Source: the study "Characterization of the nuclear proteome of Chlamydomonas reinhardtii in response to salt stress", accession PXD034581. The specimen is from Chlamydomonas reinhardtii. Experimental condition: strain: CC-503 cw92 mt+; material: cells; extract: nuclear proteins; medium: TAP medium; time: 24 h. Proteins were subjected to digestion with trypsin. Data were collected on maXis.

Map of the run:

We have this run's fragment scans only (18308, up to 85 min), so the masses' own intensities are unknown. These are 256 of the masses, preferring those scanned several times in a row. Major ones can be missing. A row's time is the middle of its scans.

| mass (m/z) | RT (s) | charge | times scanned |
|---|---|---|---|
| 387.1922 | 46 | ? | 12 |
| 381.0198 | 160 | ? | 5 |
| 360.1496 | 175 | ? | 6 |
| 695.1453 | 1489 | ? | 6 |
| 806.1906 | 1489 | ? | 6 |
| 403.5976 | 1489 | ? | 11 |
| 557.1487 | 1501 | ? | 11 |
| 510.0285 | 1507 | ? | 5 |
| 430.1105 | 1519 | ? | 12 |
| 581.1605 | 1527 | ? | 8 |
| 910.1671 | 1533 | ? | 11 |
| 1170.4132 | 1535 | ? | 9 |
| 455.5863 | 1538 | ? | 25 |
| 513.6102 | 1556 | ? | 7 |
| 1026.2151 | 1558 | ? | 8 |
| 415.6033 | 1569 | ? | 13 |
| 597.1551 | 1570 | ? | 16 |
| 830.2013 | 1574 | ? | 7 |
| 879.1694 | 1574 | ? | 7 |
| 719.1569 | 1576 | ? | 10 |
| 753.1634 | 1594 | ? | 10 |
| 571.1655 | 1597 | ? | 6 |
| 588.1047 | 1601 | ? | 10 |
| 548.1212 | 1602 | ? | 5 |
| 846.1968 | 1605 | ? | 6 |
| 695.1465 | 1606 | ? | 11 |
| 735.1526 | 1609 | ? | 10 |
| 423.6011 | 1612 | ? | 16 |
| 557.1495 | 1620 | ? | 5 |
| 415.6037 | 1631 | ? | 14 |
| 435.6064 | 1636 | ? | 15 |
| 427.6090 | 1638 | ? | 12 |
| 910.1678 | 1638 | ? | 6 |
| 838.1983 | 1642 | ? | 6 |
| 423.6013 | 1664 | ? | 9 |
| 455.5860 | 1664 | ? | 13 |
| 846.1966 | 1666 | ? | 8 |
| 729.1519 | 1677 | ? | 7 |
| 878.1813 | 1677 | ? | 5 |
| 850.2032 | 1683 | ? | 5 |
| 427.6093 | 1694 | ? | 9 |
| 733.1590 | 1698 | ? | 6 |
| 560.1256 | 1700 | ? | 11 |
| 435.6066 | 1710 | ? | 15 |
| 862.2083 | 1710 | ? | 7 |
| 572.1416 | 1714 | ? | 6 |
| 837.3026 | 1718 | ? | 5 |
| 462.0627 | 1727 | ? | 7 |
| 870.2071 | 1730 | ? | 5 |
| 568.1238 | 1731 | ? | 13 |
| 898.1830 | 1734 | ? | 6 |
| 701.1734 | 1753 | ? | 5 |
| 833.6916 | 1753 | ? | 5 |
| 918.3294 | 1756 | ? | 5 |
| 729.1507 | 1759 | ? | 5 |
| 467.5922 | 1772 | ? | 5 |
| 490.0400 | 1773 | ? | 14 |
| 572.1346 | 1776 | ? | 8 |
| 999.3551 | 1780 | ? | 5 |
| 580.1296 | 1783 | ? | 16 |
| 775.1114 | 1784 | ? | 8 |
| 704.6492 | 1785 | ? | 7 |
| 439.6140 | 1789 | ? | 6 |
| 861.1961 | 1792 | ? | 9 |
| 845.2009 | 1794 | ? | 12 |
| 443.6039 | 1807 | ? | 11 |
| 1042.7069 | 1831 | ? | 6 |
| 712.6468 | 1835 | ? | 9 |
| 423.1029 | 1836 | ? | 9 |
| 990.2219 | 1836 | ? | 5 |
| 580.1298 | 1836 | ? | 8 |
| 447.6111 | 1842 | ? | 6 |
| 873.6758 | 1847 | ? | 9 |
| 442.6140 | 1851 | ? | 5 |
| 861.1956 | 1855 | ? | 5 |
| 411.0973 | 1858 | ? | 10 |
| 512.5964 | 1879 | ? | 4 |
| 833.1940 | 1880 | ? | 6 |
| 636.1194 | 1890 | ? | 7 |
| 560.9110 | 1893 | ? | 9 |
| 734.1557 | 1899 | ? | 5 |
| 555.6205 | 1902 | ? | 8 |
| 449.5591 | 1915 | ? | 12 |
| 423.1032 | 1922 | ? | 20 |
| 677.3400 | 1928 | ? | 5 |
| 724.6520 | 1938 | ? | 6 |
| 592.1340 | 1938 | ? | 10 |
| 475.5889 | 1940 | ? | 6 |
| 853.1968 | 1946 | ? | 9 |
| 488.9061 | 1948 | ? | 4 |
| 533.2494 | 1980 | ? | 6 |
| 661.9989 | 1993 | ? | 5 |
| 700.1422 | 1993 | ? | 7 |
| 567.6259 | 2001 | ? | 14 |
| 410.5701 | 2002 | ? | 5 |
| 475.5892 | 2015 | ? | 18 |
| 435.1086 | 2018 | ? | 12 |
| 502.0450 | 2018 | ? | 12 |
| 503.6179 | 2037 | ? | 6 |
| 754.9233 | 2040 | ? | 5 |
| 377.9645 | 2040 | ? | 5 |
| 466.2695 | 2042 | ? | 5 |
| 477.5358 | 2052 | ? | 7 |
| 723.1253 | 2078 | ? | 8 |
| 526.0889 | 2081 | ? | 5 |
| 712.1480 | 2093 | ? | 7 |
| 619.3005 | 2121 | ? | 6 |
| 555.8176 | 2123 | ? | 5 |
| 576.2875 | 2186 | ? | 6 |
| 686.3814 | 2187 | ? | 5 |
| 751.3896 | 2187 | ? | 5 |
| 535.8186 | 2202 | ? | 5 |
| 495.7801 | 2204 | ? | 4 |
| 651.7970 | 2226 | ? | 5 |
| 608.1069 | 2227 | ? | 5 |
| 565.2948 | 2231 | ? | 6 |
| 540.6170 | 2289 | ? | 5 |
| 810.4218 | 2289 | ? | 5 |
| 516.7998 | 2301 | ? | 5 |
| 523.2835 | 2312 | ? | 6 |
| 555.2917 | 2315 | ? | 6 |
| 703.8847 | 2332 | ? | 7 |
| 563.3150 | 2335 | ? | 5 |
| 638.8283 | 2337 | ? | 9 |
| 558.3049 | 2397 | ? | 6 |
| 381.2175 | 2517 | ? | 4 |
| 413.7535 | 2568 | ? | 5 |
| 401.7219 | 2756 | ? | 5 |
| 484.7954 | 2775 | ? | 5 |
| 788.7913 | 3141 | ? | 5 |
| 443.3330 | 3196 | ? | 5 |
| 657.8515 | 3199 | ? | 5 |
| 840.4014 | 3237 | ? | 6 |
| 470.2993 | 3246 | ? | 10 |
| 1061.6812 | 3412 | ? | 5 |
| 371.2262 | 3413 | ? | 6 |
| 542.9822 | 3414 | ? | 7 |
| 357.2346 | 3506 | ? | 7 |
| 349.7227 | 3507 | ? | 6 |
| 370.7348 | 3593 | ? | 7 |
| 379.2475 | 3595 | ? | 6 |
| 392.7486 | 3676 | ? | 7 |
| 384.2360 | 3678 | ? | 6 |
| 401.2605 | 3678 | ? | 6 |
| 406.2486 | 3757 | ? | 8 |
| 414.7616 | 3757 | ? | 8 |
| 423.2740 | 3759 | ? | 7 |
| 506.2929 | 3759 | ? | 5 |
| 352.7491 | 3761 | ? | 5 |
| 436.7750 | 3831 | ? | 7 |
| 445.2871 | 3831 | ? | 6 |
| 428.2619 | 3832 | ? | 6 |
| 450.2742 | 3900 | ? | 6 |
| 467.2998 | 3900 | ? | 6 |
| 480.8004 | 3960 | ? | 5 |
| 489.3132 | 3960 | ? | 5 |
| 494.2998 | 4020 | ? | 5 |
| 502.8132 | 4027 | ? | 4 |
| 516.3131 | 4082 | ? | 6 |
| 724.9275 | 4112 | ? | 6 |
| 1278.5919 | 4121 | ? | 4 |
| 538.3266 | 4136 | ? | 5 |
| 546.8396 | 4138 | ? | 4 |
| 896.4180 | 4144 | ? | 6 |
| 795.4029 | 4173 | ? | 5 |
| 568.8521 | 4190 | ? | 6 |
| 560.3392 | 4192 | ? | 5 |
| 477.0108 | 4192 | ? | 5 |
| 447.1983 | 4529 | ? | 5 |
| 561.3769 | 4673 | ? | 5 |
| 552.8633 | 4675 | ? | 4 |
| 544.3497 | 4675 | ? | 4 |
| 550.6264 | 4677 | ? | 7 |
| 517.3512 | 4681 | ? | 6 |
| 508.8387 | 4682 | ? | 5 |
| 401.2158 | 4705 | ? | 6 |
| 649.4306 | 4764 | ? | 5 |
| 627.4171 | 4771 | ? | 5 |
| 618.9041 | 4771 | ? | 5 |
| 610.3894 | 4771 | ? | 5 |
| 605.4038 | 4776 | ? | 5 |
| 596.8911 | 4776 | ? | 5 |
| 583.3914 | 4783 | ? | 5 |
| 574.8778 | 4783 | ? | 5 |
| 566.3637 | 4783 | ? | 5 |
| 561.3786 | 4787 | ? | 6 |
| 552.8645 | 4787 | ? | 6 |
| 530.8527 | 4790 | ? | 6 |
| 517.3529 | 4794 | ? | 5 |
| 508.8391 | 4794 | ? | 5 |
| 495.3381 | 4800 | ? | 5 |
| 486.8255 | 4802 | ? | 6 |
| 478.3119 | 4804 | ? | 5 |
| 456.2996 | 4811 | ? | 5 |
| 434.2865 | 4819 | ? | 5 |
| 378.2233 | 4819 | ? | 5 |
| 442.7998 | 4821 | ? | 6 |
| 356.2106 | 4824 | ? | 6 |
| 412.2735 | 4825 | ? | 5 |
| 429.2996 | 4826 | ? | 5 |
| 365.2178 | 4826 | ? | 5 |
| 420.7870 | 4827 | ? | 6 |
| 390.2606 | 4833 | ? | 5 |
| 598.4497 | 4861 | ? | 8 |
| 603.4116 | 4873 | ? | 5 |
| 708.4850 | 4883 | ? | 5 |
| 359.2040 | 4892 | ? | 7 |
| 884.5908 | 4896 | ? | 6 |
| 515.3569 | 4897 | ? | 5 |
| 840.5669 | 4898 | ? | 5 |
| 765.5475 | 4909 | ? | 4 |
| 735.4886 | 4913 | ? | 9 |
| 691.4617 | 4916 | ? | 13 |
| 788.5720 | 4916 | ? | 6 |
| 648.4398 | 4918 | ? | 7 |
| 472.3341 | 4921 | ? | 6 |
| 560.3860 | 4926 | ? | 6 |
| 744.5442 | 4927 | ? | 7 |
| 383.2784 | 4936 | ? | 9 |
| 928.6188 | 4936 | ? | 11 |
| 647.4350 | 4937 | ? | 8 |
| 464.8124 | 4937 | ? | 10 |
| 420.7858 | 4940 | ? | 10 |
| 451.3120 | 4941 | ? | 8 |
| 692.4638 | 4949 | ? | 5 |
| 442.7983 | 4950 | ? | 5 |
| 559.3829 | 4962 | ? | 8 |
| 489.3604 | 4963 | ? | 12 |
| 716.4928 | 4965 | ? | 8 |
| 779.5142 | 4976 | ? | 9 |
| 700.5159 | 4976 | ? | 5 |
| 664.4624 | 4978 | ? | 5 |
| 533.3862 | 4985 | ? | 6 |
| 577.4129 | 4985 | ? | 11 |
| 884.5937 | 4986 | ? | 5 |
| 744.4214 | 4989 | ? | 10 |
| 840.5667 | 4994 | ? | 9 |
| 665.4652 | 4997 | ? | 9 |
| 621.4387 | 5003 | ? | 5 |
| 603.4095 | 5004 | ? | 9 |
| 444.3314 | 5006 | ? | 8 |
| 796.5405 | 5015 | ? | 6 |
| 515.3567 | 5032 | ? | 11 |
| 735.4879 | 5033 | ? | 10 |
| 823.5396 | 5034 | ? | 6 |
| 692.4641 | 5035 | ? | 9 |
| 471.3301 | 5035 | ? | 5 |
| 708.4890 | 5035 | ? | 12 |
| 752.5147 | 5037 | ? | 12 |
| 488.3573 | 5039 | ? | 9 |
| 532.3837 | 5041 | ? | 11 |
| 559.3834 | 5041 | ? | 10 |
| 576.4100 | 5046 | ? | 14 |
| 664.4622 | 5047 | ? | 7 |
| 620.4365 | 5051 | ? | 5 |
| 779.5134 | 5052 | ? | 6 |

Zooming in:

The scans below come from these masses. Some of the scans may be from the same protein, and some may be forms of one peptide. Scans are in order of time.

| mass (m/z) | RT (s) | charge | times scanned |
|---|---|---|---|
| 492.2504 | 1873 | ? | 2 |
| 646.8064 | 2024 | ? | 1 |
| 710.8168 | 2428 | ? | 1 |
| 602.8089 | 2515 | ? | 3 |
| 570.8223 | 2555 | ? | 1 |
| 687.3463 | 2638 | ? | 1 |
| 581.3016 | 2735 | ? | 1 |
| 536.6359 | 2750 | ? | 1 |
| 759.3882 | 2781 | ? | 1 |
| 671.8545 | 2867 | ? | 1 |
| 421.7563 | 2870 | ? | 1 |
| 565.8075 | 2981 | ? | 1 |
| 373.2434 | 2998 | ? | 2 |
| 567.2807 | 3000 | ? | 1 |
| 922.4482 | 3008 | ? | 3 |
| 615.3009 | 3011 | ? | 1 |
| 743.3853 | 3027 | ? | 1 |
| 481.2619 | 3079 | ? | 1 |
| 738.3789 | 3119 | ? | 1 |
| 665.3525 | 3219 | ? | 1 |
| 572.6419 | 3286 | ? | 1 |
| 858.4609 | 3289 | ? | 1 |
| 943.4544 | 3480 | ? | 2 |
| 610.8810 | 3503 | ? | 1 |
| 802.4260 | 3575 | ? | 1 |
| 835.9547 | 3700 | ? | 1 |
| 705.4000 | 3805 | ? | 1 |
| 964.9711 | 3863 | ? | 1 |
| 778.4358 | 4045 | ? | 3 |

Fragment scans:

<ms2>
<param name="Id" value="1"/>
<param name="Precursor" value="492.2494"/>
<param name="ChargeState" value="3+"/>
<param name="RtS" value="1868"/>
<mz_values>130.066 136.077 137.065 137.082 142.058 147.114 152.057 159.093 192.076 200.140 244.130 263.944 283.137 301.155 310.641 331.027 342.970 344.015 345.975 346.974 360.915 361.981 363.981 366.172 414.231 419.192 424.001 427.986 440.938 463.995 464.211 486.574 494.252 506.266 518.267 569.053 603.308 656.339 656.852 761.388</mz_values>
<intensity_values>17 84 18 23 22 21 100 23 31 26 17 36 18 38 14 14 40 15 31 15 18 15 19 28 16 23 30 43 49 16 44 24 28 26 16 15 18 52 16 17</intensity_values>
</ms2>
Interpreted peaks:
136.08 imm. Y
656.34 y_11++
464.21 b_4+
366.17 internal-DIH
506.27 y_8++
200.14 y_2-H2O+
486.57 parent-NH3+++
137.08 imm. Y isotope
159.09 imm. W
147.11 y_1+
761.39 y_6+
518.27 y_4+
414.23 internal-GKDI
Peptide call: YGKDIHDKNWAK, fairly confident, 90%

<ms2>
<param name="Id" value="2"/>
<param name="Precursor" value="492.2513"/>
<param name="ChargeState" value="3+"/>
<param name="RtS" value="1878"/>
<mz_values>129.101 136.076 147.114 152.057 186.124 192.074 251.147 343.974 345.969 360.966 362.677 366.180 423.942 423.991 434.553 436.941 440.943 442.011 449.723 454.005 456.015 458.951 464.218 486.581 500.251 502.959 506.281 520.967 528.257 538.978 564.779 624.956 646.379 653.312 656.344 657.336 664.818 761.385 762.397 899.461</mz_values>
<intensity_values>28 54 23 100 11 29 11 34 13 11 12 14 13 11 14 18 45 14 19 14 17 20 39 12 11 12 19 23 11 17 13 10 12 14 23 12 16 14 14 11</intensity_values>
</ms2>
Same precursor as scan 1 and at about the same time. The peaks in common include that scan's b_4+, y_1+, y_6+ and y_11++.
Interpreted peaks:
136.08 imm. Y
464.22 b_4+
129.10 y_1-H2O+
147.11 y_1+
656.34 y_11++
449.72 y_7++
506.28 y_8++
664.82 b_11++
761.39 y_6+
366.18 internal-DIH
646.38 y_5+
486.58 parent-NH3+++
Peptide call: YGKDIHDKNWAK, confident, 99%

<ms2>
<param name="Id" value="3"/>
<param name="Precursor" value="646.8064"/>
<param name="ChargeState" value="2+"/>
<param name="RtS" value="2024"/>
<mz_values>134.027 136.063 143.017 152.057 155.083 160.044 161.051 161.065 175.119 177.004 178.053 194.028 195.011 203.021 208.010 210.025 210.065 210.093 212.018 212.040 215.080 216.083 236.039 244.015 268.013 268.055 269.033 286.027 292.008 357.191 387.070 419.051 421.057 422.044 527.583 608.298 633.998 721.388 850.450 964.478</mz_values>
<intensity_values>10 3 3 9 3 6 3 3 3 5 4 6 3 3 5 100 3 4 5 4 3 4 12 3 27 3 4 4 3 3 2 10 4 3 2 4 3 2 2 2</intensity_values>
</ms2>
Interpreted peaks:
608.30 y_6+
175.12 y_1+
721.39 y_7+
964.48 y_9+
Peptide call: AGAEDQLASTSSR, leaning, 75%; else something else, doubtful, 25%

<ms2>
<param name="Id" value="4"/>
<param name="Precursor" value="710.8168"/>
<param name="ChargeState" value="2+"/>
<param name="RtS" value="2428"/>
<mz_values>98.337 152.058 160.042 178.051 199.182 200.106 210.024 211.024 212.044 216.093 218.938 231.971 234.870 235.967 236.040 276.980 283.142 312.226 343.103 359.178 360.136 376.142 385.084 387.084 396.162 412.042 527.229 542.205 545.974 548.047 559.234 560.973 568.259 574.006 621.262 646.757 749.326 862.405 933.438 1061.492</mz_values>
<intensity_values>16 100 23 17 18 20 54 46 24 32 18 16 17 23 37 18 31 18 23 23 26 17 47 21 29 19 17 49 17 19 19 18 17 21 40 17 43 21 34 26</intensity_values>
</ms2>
Interpreted peaks:
542.21 b_5-NH3+
749.33 y_6+
621.26 y_5+
933.44 y_8+
1061.49 y_9+
360.14 b_3+
343.10 b_3-NH3+
862.41 y_7+
559.23 b_5+
Peptide call: C[Carbamidomethyl]AQQALQGEMER, fairly confident, 90%

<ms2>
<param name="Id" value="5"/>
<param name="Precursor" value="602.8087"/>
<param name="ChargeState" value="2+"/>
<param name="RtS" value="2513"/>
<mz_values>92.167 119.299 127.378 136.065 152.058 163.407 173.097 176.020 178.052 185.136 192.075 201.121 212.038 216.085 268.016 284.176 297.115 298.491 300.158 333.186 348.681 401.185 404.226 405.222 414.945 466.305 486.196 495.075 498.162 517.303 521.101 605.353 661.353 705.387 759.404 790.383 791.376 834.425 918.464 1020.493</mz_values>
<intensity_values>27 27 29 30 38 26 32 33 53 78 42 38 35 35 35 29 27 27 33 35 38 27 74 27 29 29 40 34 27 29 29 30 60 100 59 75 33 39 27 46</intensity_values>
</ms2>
Interpreted peaks:
705.39 y_7+
404.23 y_4+
1020.49 y_10+
834.43 y_8+
333.19 y_3+
300.16 b_3+
517.30 y_5+
Peptide call: LADAETSLASAR, confident, 99%

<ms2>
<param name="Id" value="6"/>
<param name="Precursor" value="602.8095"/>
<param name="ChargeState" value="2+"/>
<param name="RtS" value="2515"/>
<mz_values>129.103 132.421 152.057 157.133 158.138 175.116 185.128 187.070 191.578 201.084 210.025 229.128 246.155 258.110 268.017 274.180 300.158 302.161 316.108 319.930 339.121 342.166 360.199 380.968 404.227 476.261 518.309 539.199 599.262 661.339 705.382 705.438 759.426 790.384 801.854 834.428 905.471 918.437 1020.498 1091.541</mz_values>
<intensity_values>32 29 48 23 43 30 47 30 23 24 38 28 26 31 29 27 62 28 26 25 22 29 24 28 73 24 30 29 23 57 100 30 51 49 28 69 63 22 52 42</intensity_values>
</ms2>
The same precursor as scan 5 and at about the same time. Shared peaks include scan 5's b_3+, y_4+, y_7+, y_8+ and y_10+.
Interpreted peaks:
705.38 y_7+
404.23 y_4+
834.43 y_8+
905.47 y_9+
300.16 b_3+
1020.50 y_10+
185.13 b_2+
1091.54 y_11+
258.11 internal-ADA
175.12 y_1+
187.07 internal-AD
229.13 y_2-NH3+
246.16 y_2+
157.13 a_2+
Peptide call: LADAETSLASAR, confident, 99%

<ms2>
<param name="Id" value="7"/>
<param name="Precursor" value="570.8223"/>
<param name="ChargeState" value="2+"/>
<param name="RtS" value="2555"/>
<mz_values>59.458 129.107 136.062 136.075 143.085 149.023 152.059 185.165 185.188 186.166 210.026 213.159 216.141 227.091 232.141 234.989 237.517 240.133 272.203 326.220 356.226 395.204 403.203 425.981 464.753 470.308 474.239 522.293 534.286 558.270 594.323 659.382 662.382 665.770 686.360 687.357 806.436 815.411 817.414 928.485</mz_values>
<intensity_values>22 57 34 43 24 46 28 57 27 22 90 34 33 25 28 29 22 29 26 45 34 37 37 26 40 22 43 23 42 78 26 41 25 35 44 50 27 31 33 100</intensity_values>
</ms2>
Interpreted peaks:
928.49 y_7+
558.27 y_4+
185.17 a_2+
686.36 y_5+
136.08 imm. Y
464.75 y_7++
395.20 y_3+
213.16 b_2+
815.41 y_6+
232.14 y_2+
Peptide call: VIIEKYYGR, confident, 99%

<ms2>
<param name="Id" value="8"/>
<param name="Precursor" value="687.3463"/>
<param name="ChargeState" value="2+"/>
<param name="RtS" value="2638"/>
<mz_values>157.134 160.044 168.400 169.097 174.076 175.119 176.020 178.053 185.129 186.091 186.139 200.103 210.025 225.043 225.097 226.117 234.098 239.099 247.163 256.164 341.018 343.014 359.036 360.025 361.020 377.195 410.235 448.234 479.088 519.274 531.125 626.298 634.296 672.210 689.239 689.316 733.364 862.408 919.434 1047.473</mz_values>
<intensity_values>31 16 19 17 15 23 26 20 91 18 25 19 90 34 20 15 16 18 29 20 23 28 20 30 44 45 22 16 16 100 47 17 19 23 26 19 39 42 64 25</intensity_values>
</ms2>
Interpreted peaks:
519.27 y_5+
185.13 b_2+
919.43 y_9+
377.20 y_3+
862.41 y_8+
733.36 y_7+
157.13 a_2+
1047.47 y_10+
175.12 y_1+
256.16 b_3+
200.10 internal-AQ
634.30 y_6+
448.23 y_4+
Peptide call: LAAAQGEVDAAAMR, confident, 99%

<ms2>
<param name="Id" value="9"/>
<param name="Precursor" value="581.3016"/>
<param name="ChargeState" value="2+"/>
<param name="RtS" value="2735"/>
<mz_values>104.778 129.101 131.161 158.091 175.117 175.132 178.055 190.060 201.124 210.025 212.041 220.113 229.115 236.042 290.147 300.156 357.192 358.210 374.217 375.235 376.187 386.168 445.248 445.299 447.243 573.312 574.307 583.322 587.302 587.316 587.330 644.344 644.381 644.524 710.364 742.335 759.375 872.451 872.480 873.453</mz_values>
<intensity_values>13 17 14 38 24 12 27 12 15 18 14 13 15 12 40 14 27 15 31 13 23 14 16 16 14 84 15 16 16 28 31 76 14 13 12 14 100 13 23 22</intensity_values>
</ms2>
Interpreted peaks:
759.38 y_8+
573.31 y_6+
644.34 y_7+
290.15 b_3+
158.09 y_1-NH3+
374.22 y_4+
357.19 y_4-NH3+
175.12 y_1+
376.19 internal-FLD
445.25 y_5+
229.12 internal-LD
201.12 internal-LD-CO
386.17 internal-DAQA
742.34 y_8-NH3+
300.16 internal-LDA
872.45 y_9+
Peptide call: AAFLDAQAGAAR, confident, 99%

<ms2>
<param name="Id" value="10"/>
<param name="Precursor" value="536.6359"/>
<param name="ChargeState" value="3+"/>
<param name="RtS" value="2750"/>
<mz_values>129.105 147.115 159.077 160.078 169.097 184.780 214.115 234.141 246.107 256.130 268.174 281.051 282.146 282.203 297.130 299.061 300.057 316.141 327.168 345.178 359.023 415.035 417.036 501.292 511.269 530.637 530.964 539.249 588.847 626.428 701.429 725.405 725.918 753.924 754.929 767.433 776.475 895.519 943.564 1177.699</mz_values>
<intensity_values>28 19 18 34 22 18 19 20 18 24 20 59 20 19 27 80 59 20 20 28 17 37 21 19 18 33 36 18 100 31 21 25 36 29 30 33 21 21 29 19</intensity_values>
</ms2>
Interpreted peaks:
588.85 y_10++
530.96 parent-NH3+++
767.43 y_6+
530.64 parent-H2O+++
753.92 y_14++
345.18 y_3-H2O+
725.41 y_13++
895.52 y_7+
701.43 internal-PAIKKY
234.14 y_2+
147.12 y_1+
246.11 b_3+
159.08 b_2+
Peptide call: TGSSVPAIKKYIESK, confident, 99%

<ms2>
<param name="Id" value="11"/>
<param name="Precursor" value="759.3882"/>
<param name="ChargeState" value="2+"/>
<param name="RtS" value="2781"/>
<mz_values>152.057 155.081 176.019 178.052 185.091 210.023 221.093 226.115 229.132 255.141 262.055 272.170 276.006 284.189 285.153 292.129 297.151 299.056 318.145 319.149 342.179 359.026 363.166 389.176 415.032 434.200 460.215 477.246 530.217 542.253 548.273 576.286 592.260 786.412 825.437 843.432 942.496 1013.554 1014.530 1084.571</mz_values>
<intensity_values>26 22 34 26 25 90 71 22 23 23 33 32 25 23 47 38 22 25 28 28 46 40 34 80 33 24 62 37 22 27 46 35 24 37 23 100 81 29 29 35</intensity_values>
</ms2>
Interpreted peaks:
843.43 y_9+
942.50 y_10+
221.09 b_2+
285.15 internal-AAAA
292.13 b_3+
786.41 y_8+
576.29 b_7+
1084.57 y_12+
363.17 b_4+
272.17 y_2+
1013.55 y_11+
434.20 b_5+
255.14 y_2-NH3+
825.44 y_9-H2O+
Peptide call: YGAAAAAVGGGDTALPR, confident, 99%

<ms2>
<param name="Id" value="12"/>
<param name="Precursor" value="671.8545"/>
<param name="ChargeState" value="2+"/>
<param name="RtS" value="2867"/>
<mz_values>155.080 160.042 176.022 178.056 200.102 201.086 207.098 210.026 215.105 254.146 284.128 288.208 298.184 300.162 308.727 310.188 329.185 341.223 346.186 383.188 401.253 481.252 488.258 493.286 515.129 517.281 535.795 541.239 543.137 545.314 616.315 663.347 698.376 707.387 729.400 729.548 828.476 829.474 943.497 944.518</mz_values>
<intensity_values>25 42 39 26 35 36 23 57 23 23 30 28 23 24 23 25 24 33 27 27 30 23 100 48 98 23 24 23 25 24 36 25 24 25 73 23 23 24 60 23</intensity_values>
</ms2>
Interpreted peaks:
488.26 y_5+
729.40 y_7+
943.50 y_9+
616.32 y_6+
200.10 b_2+
284.13 b_3-NH3+
346.19 y_3+
383.19 b_4-NH3+
663.35 parent-NH3++
829.47 y_8+ isotope
828.48 y_8+
Peptide call: QATVDVLQAANGR, confident, 99%

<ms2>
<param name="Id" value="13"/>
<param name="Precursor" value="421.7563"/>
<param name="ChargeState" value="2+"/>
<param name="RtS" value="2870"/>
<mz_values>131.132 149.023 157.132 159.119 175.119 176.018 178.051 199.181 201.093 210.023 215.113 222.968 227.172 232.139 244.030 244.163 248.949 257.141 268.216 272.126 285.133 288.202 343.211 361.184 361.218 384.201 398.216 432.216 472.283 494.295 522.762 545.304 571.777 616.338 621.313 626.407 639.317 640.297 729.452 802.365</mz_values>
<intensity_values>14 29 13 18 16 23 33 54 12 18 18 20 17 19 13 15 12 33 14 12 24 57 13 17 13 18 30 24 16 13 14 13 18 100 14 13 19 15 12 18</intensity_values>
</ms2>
Interpreted peaks:
616.34 y_6+
199.18 a_2+
432.22 y_4+
232.14 y_2+
215.11 y_2-NH3+
361.18 y_3+
227.17 b_2+
175.12 y_1+
545.30 y_5+
Peptide call: LLALAEGR, fairly confident, 95%

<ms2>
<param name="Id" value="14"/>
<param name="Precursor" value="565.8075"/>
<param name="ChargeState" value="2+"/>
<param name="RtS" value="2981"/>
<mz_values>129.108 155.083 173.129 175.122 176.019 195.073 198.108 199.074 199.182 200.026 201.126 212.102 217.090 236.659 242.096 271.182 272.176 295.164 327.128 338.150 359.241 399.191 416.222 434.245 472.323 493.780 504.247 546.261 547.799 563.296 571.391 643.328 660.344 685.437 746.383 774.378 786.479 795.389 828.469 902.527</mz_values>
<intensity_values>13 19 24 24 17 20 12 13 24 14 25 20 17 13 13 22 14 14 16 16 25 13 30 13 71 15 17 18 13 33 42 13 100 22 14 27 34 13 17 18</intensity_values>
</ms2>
Interpreted peaks:
472.32 y_4+
571.39 y_5+
786.48 y_7+
359.24 y_3+
175.12 y_1+
685.44 y_6+
271.18 y_2-NH3+
212.10 b_3-H2O+
327.13 b_4-H2O+
Peptide call: AGTDTNVLALR, confident, 99%

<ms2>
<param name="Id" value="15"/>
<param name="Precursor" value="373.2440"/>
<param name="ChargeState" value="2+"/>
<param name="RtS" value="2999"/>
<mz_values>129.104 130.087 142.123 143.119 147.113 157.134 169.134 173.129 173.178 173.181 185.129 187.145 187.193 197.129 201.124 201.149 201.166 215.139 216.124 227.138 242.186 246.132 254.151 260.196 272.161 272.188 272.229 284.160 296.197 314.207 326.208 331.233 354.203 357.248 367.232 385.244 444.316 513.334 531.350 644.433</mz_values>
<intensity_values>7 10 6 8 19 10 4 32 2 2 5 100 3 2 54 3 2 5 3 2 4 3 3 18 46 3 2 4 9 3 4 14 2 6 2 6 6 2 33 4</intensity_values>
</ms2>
Interpreted peaks:
187.15 a_2+
201.12 internal-LS
272.16 internal-SLA
531.35 y_5+
173.13 internal-LS-CO
147.11 y_1+
260.20 y_2+
331.23 y_3+
130.09 y_1-NH3+
157.13 internal-LA-CO
129.10 y_1-H2O+
385.24 internal-LSLA
444.32 y_4+
215.14 b_2+
185.13 internal-LA
644.43 y_6+
284.16 b_3-H2O+
242.19 y_2-H2O+
314.21 y_3-NH3+
254.15 internal-SLA-H2O
513.33 y_5-H2O+
197.13 b_2-H2O+
Peptide call: TLSLAIK, confident, 99%

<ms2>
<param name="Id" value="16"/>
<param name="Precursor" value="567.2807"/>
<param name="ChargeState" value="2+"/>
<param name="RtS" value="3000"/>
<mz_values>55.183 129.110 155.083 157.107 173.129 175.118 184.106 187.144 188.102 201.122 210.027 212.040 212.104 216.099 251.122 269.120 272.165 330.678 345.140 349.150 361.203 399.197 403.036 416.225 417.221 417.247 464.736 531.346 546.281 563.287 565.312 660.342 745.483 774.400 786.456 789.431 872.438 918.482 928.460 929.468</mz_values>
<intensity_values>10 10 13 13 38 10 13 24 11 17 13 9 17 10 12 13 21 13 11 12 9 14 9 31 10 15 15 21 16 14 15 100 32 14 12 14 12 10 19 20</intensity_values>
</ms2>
Interpreted peaks:
417.25 y_3+
789.43 y_6+
345.14 b_3+
188.10 a_2+
918.48 y_7+
175.12 y_1+
216.10 b_2+
Peptide call: NTELMQELR, fairly confident, 90%

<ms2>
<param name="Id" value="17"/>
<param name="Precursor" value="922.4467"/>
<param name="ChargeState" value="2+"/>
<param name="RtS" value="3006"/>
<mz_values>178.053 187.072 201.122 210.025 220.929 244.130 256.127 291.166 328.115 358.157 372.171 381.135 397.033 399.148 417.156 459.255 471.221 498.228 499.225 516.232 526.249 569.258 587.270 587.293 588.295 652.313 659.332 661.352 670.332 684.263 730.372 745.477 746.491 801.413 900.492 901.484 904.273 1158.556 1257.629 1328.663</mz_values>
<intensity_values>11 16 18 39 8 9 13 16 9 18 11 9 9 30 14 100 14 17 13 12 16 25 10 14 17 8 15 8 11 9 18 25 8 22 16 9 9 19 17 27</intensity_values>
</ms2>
Interpreted peaks:
459.26 y_5+
399.15 b_4-H2O+
1328.66 y_14+
569.26 b_6-H2O+
801.41 y_9+
1158.56 y_12+
358.16 internal-VEE
730.37 y_8+
201.12 internal-TV
498.23 b_5-H2O+
588.30 y_6+
1257.63 y_13+
291.17 y_3+
187.07 b_2+
900.49 y_10+
659.33 y_7+
417.16 b_4+
256.13 internal-PAS
516.23 b_5+
587.27 b_6+
Peptide call: ADETVAVEEVAAAEPASGK, confident, 99%

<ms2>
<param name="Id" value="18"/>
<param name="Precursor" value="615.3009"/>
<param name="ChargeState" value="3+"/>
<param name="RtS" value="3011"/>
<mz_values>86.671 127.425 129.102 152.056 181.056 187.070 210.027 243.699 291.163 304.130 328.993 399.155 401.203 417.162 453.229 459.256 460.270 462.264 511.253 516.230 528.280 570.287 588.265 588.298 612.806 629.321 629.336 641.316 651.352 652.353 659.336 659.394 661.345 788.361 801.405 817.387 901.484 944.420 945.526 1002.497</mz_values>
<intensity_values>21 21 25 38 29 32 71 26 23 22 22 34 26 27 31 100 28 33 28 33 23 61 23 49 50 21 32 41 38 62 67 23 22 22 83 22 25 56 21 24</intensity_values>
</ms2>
Same neutral mass as scan 17, in a different charge state and at about the same time. The peaks in common include scan 17's b_2+, b_4+, b_5+, y_3+, y_5+, y_6+, y_7+ and y_9+.
Interpreted peaks:
459.26 y_5+
801.41 y_9+
659.34 y_7+
570.29 y_6-H2O+
944.42 b_9+
588.30 y_6+
399.16 b_4-H2O+
516.23 b_5+
187.07 b_2+
417.16 b_4+
401.20 internal-ETVA
129.10 y_1-H2O+
291.16 y_3+
629.32 y_13++
Peptide call: ADETVAVEEVAAAEPASGK, confident, 99%

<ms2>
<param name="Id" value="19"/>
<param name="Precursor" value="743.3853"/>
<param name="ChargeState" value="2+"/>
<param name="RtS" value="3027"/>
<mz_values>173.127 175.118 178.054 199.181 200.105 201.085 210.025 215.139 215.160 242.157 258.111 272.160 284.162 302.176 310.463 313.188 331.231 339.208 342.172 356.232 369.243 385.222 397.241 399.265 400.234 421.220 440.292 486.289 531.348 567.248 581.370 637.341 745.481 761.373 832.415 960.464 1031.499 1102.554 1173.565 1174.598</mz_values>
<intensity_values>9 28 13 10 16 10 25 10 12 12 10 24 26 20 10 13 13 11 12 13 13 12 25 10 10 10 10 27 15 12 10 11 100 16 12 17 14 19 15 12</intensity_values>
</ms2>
Interpreted peaks:
175.12 y_1+
1102.55 y_11+
960.46 y_9+
200.11 b_3+
761.37 y_7+
1173.57 y_12+
1031.50 y_10+
313.19 b_4+
832.42 y_8+
637.34 b_8-NH3+
Peptide call: AAGLAAAQAVAESEAR, confident, 99%

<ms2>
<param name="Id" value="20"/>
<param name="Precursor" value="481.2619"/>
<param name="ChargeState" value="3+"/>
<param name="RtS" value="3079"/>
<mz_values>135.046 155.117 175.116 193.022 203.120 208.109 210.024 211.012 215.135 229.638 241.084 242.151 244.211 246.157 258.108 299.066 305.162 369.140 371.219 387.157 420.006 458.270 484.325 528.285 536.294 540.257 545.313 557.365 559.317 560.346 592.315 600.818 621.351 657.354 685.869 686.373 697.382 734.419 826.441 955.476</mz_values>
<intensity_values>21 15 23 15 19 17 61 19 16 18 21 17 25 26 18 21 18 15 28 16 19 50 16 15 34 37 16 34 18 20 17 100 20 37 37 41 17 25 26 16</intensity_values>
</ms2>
Interpreted peaks:
600.82 y_10++
686.37 y_12++ isotope
657.35 y_11++
685.87 y_12++
536.29 y_9++
246.16 y_2+
175.12 y_1+
242.15 b_3+
592.32 y_10-NH3++
545.31 y_5+
528.29 y_5-NH3+
Peptide call: AGLEEQIRGLEAR, confident, 99%

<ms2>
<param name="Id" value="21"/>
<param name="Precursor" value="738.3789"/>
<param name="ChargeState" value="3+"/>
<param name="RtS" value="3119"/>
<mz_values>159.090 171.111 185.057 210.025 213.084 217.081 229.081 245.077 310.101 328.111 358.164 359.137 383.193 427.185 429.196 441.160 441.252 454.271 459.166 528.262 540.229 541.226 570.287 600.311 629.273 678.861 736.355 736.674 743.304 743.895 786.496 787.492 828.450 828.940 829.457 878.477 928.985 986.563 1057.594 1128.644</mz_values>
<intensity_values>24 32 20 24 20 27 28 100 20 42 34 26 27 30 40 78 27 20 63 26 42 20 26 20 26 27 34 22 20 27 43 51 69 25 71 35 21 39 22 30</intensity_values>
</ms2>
Interpreted peaks:
441.16 b_4-H2O+
828.45 y_17++
459.17 b_4+
786.50 y_8+
540.23 b_5-H2O+
429.20 internal-AVEE
986.56 y_10+
1128.64 y_12+
229.08 b_2+
629.27 b_6+
1057.59 y_11+
Peptide call: [Acetyl]-ADETVAVEEVAAAEPASGKKAK, fairly confident, 90%

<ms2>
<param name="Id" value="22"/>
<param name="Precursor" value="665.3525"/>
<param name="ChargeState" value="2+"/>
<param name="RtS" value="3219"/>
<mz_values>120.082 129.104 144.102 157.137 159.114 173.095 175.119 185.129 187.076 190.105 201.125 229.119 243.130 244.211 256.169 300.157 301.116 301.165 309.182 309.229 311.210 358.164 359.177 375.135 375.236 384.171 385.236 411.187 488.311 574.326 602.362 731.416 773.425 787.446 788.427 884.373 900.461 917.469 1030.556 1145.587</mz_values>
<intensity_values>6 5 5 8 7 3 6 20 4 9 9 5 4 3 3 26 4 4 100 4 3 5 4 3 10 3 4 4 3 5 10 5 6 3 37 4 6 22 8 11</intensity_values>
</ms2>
Interpreted peaks:
788.43 y_7+
300.16 b_3+
917.47 y_8+
185.13 b_2+
1145.59 y_10+
375.24 y_3+
602.36 y_5+
201.13 internal-LS
1030.56 y_9+
175.12 y_1+
229.12 internal-DL
358.16 internal-DLE
301.12 internal-GEN
Peptide call: LADLEGENLSLR, confident, 99%

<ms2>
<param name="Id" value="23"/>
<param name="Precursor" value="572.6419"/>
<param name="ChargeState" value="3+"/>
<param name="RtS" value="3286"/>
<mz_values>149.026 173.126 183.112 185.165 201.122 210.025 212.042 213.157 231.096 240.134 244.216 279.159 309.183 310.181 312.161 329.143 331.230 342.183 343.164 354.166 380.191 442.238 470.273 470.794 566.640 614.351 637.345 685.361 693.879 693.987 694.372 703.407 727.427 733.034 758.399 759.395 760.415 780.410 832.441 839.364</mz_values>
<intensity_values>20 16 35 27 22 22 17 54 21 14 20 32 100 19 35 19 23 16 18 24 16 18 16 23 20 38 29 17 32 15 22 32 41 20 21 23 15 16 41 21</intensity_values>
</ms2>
Interpreted peaks:
832.44 y_7+
183.11 b_2-H2O+
693.88 y_12++
703.41 y_6+
201.12 b_2+
758.40 y_13++
566.64 parent-H2O+++
329.14 internal-EAQ
685.36 y_12-NH3++
173.13 a_2+
Peptide call: VTELEAQLEGLKTER, fairly confident, 90%

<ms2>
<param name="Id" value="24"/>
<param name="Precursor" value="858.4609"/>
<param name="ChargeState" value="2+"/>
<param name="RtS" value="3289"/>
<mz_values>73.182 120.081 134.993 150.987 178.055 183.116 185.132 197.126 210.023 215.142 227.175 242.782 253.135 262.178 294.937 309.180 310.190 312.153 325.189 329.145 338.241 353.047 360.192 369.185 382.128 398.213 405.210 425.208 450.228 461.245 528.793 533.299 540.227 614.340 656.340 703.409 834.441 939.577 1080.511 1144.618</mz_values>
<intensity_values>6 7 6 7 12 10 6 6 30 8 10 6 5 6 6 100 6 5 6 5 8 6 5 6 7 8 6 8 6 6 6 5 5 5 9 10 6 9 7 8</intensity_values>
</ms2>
Interpreted peaks:
183.12 b_2-H2O+
703.41 y_6+
1144.62 y_10+
405.21 y_3+
528.79 y_9-NH3++
312.15 b_3-H2O+
533.30 y_4+
Peptide call: VTELEAQLEGLKTER, fairly confident, 90%

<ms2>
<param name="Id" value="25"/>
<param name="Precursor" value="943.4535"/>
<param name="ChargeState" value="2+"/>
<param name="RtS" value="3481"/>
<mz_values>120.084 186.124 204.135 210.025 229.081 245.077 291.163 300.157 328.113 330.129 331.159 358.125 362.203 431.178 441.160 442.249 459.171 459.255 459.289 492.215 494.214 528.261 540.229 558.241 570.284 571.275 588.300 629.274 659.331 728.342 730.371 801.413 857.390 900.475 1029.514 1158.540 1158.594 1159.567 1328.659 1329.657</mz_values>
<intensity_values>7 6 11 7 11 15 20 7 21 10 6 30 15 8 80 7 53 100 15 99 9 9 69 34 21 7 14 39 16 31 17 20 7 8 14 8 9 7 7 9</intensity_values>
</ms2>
Against scan 18, the neutral mass is about 42.01 Da heavier. The peaks in common include that scan's y_3+, y_5+, y_6+, y_7+ and y_9+. Moved by the same mass: that scan's b_2+ to 229.08, b_4+ to 459.17, b_5+ to 558.24.
Interpreted peaks:
459.26 y_5+
441.16 b_4-H2O+
540.23 b_5-H2O+
459.17 b_4+
629.27 b_6+
558.24 b_5+
728.34 b_7+
358.13 b_3+
570.28 y_6-H2O+
801.41 y_9+
291.16 y_3+
730.37 y_8+
659.33 y_7+
245.08 internal-DE
362.20 y_4+
588.30 y_6+
1029.51 y_11+
229.08 b_2+
204.14 y_2+
330.13 a_3+
1329.66 y_14+ isotope
900.48 y_10+
431.18 a_4+
1328.66 y_14+
571.28 y_6-NH3+
857.39 b_8+
300.16 internal-AVE
186.12 y_2-H2O+
Peptide call: [Acetyl]-ADETVAVEEVAAAEPASGK, confident, 99%

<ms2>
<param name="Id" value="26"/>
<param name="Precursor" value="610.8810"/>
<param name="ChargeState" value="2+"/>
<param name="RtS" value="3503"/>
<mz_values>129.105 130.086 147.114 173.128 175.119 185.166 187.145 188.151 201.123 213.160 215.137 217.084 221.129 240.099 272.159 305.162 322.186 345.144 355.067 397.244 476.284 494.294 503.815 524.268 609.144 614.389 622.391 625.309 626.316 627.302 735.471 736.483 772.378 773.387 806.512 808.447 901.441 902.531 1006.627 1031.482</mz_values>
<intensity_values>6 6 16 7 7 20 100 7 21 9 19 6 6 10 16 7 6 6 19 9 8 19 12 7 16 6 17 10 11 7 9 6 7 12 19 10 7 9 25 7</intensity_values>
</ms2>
Compared with scan 15, the neutral mass is about 475.27 Da heavier. Shared peaks include scan 15's b_2+ and y_1+. Moved by the same mass: scan 15's y_2+ to 735.47 (y_6+ here), y_3+ to 806.51 (y_7+ here), y_5+ to 1006.63 (y_9+ here).
Interpreted peaks:
187.15 a_2+
1006.63 y_9+
201.12 internal-LS
494.29 y_4+
215.14 b_2+
806.51 y_7+
622.39 y_5+
272.16 internal-SLA
147.11 y_1+
503.82 y_9++
397.24 b_4-H2O+
735.47 y_6+
476.28 y_4-H2O+
173.13 internal-LS-CO
130.09 y_1-NH3+
Peptide call: TLSLAIKTFVK, confident, 99%

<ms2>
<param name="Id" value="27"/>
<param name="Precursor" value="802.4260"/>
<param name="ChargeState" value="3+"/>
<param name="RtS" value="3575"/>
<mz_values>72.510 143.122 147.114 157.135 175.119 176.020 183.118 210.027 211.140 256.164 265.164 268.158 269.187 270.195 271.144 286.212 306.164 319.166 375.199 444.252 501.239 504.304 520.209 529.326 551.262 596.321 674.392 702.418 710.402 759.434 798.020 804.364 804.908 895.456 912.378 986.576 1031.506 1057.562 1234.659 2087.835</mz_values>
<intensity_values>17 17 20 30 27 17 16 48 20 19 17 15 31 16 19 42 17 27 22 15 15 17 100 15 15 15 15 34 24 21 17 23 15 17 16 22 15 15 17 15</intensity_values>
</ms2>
Interpreted peaks:
702.42 y_7+
986.58 y_10+
147.11 y_1+
256.16 b_3+
1234.66 b_13+
Peptide call: AALEAATVHDLAAANGQVAQLTAAK, tentative, 60%; else something else, tentative, 40%

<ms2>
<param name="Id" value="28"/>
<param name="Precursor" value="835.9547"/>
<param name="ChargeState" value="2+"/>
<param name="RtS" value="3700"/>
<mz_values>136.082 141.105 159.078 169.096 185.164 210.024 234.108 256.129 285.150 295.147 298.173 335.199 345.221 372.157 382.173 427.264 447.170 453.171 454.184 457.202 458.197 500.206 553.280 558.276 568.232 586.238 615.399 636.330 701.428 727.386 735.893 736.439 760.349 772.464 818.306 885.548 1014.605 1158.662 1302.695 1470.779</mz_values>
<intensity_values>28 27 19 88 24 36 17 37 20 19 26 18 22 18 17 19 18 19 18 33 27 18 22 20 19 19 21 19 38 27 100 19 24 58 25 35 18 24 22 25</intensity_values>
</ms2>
Interpreted peaks:
735.89 y_16++
772.46 y_8+
701.43 y_7+
256.13 internal-PAS
885.55 y_9+
457.20 internal-PASGGS
727.39 y_16-NH3++
298.17 b_3+
1470.78 y_16+
1158.66 y_12+
345.22 y_3+
1302.70 y_14+
427.26 y_4-NH3+
1014.61 y_10+
Peptide call: SLPASGGSELASAVVGLR, confident, 99%

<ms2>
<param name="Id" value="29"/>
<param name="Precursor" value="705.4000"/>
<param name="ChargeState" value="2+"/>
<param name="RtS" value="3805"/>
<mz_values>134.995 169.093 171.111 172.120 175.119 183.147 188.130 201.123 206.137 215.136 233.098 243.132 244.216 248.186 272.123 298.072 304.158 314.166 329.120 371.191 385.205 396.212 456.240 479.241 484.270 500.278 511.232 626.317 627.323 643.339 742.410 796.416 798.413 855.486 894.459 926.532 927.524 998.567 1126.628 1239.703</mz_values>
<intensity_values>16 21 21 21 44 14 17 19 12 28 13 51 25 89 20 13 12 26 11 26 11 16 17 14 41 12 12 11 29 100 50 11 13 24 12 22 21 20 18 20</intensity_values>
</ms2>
Interpreted peaks:
643.34 y_5+
742.41 y_6+
175.12 y_1+
484.27 b_5+
855.49 y_7+
926.53 y_8+
171.11 b_2+
272.12 internal-EAA
1239.70 y_11+
1126.63 y_10+
304.16 y_2+
385.21 internal-LEAA
626.32 y_5-NH3+
Peptide call: AVLEAALVPLEER, confident, 99%

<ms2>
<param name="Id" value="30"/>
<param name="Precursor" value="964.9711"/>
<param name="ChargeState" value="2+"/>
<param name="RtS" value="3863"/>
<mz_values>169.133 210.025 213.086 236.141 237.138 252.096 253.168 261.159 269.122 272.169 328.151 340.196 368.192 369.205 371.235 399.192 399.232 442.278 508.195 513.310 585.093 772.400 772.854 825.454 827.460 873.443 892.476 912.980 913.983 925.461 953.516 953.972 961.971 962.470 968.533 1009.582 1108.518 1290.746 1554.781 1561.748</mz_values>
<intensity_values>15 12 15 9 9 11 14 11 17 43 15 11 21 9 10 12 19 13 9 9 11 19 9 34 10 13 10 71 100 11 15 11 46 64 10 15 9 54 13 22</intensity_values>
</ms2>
Interpreted peaks:
1561.75 y_15+
368.19 b_4+
269.12 b_3+
340.20 a_4+
252.10 b_3-NH3+
1108.52 y_10+
772.85 y_15-NH3++
Peptide call: NGPVPDVAASVSQC[Carbamidomethyl]LGAMR, doubtful, 30%; else something else, leaning, 70%

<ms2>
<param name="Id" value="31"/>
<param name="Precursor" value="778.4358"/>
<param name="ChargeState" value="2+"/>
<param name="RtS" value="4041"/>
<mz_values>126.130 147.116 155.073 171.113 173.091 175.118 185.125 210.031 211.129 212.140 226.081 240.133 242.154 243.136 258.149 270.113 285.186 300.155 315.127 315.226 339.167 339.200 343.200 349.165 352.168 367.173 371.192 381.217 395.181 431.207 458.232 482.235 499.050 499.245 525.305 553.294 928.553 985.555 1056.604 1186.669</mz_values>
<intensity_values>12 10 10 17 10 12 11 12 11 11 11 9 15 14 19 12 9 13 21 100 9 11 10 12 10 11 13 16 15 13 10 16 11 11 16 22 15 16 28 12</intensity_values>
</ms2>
Interpreted peaks:
1056.60 y_11+
553.29 b_6-H2O+
258.15 b_3+
171.11 b_2+
985.56 y_10+
928.55 y_9+
371.19 internal-LEAG
147.12 y_1+
240.13 b_3-H2O+
Peptide call: IGSLEAGLAAAQDLVK, fairly confident, 90%

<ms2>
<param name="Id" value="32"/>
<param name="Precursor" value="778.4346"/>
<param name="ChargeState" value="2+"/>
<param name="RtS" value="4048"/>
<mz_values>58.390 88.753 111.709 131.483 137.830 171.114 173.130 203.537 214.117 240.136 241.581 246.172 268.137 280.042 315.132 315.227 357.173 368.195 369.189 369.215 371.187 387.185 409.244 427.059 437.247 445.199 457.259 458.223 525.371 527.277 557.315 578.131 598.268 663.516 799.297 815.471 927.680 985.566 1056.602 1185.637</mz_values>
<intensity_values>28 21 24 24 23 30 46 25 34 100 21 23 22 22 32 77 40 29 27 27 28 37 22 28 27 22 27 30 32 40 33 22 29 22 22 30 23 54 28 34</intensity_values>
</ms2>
Same precursor as scan 31 and at about the same time. The peaks in common include scan 31's b_2+, y_10+ and y_11+.
Interpreted peaks:
240.14 b_3-H2O+
985.57 y_10+
357.17 internal-QDL
387.19 internal-GSLE
214.12 internal-AAA
1185.64 y_12+
815.47 y_8+
171.11 b_2+
1056.60 y_11+
457.26 y_4-NH3+
Peptide call: IGSLEAGLAAAQDLVK, fairly confident, 90%

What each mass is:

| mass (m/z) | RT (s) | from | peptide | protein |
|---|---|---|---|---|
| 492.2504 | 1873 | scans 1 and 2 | YGKDIHDKNWAK | Uncharacterized protein (A8HRZ0) |
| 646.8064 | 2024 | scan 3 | AGAEDQLASTSSR (uncertain) | GRIP domain-containing protein (A0A2K3DSS4), if the peptide is right |
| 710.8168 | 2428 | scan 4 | C[Carbamidomethyl]AQQALQGEMER | GRIP domain-containing protein (A0A2K3DSS4) |
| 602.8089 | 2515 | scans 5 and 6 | LADAETSLASAR | GRIP domain-containing protein (A0A2K3DSS4) |
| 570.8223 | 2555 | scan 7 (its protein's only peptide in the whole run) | VIIEKYYGR | Uncharacterized protein (A8JGK1) (rests on one peptide) |
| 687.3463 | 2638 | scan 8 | LAAAQGEVDAAAMR | GRIP domain-containing protein (A0A2K3DSS4) |
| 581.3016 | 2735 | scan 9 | AAFLDAQAGAAR | GRIP domain-containing protein (A0A2K3DSS4) |
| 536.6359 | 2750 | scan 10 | TGSSVPAIKKYIESK | Uncharacterized protein (A8HRZ0) |
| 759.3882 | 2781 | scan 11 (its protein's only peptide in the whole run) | YGAAAAAVGGGDTALPR | Uncharacterized protein (A0A2K3DUB1) (rests on one peptide) |
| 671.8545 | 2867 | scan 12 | QATVDVLQAANGR | BLD10 |
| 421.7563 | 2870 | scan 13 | LLALAEGR | BLD10 |
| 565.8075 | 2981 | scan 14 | AGTDTNVLALR | BLD10 |
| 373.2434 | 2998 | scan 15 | TLSLAIK | Uncharacterized protein (A8HRZ0) |
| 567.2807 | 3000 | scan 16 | NTELMQELR | BLD10 |
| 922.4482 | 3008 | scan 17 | ADETVAVEEVAAAEPASGK | Uncharacterized protein (A8HRZ0) |
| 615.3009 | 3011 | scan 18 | ADETVAVEEVAAAEPASGK | Uncharacterized protein (A8HRZ0) |
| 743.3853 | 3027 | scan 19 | AAGLAAAQAVAESEAR | BLD10 |
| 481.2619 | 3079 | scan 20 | AGLEEQIRGLEAR | GRIP domain-containing protein (A0A2K3DSS4) |
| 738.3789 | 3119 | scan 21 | [Acetyl]-ADETVAVEEVAAAEPASGKKAK | Uncharacterized protein (A8HRZ0) |
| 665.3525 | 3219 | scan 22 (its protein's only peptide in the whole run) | LADLEGENLSLR | CBM20 domain-containing protein (A0A2K3DFZ3) (rests on one peptide) |
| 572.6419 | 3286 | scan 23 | VTELEAQLEGLKTER | GRIP domain-containing protein (A0A2K3DSS4) |
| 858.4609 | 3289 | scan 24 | VTELEAQLEGLKTER | GRIP domain-containing protein (A0A2K3DSS4) |
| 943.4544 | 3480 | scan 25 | [Acetyl]-ADETVAVEEVAAAEPASGK | Uncharacterized protein (A8HRZ0) |
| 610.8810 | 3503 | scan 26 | TLSLAIKTFVK | Uncharacterized protein (A8HRZ0) |
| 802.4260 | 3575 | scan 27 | AALEAATVHDLAAANGQVAQLTAAK (uncertain) | GRIP domain-containing protein (A0A2K3DSS4), if the peptide is right |
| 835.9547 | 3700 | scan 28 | SLPASGGSELASAVVGLR | GRIP domain-containing protein (A0A2K3DSS4) |
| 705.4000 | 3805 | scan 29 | AVLEAALVPLEER | GRIP domain-containing protein (A0A2K3DSS4) |
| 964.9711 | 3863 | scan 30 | NGPVPDVAASVSQC[Carbamidomethyl]LGAMR (only a guess) | GRIP domain-containing protein (A0A2K3DSS4), if the peptide is right |
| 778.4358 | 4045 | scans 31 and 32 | IGSLEAGLAAAQDLVK | GRIP domain-containing protein (A0A2K3DSS4) |

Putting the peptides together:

- Scans 1, 2, 10, 15, 17, 18, 21, 25 and 26: 6 peptides of Uncharacterized protein (CHLRE_13g567450v5, A8HRZ0). These scans cover residues 2-23 and 65-102 of its 254 residues.
- Scans 4, 5, 6, 8, 9, 20, 23, 24, 28, 29, 31 and 32: 9 peptides of GRIP domain-containing protein (CHLRE_05g236050v5, A0A2K3DSS4). These scans cover residues 1253-1267, 2071-2094, 2858-2875, 3150-3163, 3482-3494, 3668-3680, 3924-3935 and 3963-3978 of its 4754 residues. Scans 3, 27 and 30 may belong here too.
- Scans 12, 13, 14, 16 and 19: 5 peptides of Basal body protein 10 (BLD10, A8ID55). These scans cover residues 185-197, 240-250, 412-427, 967-974 and 1393-1401 of its 1640 residues.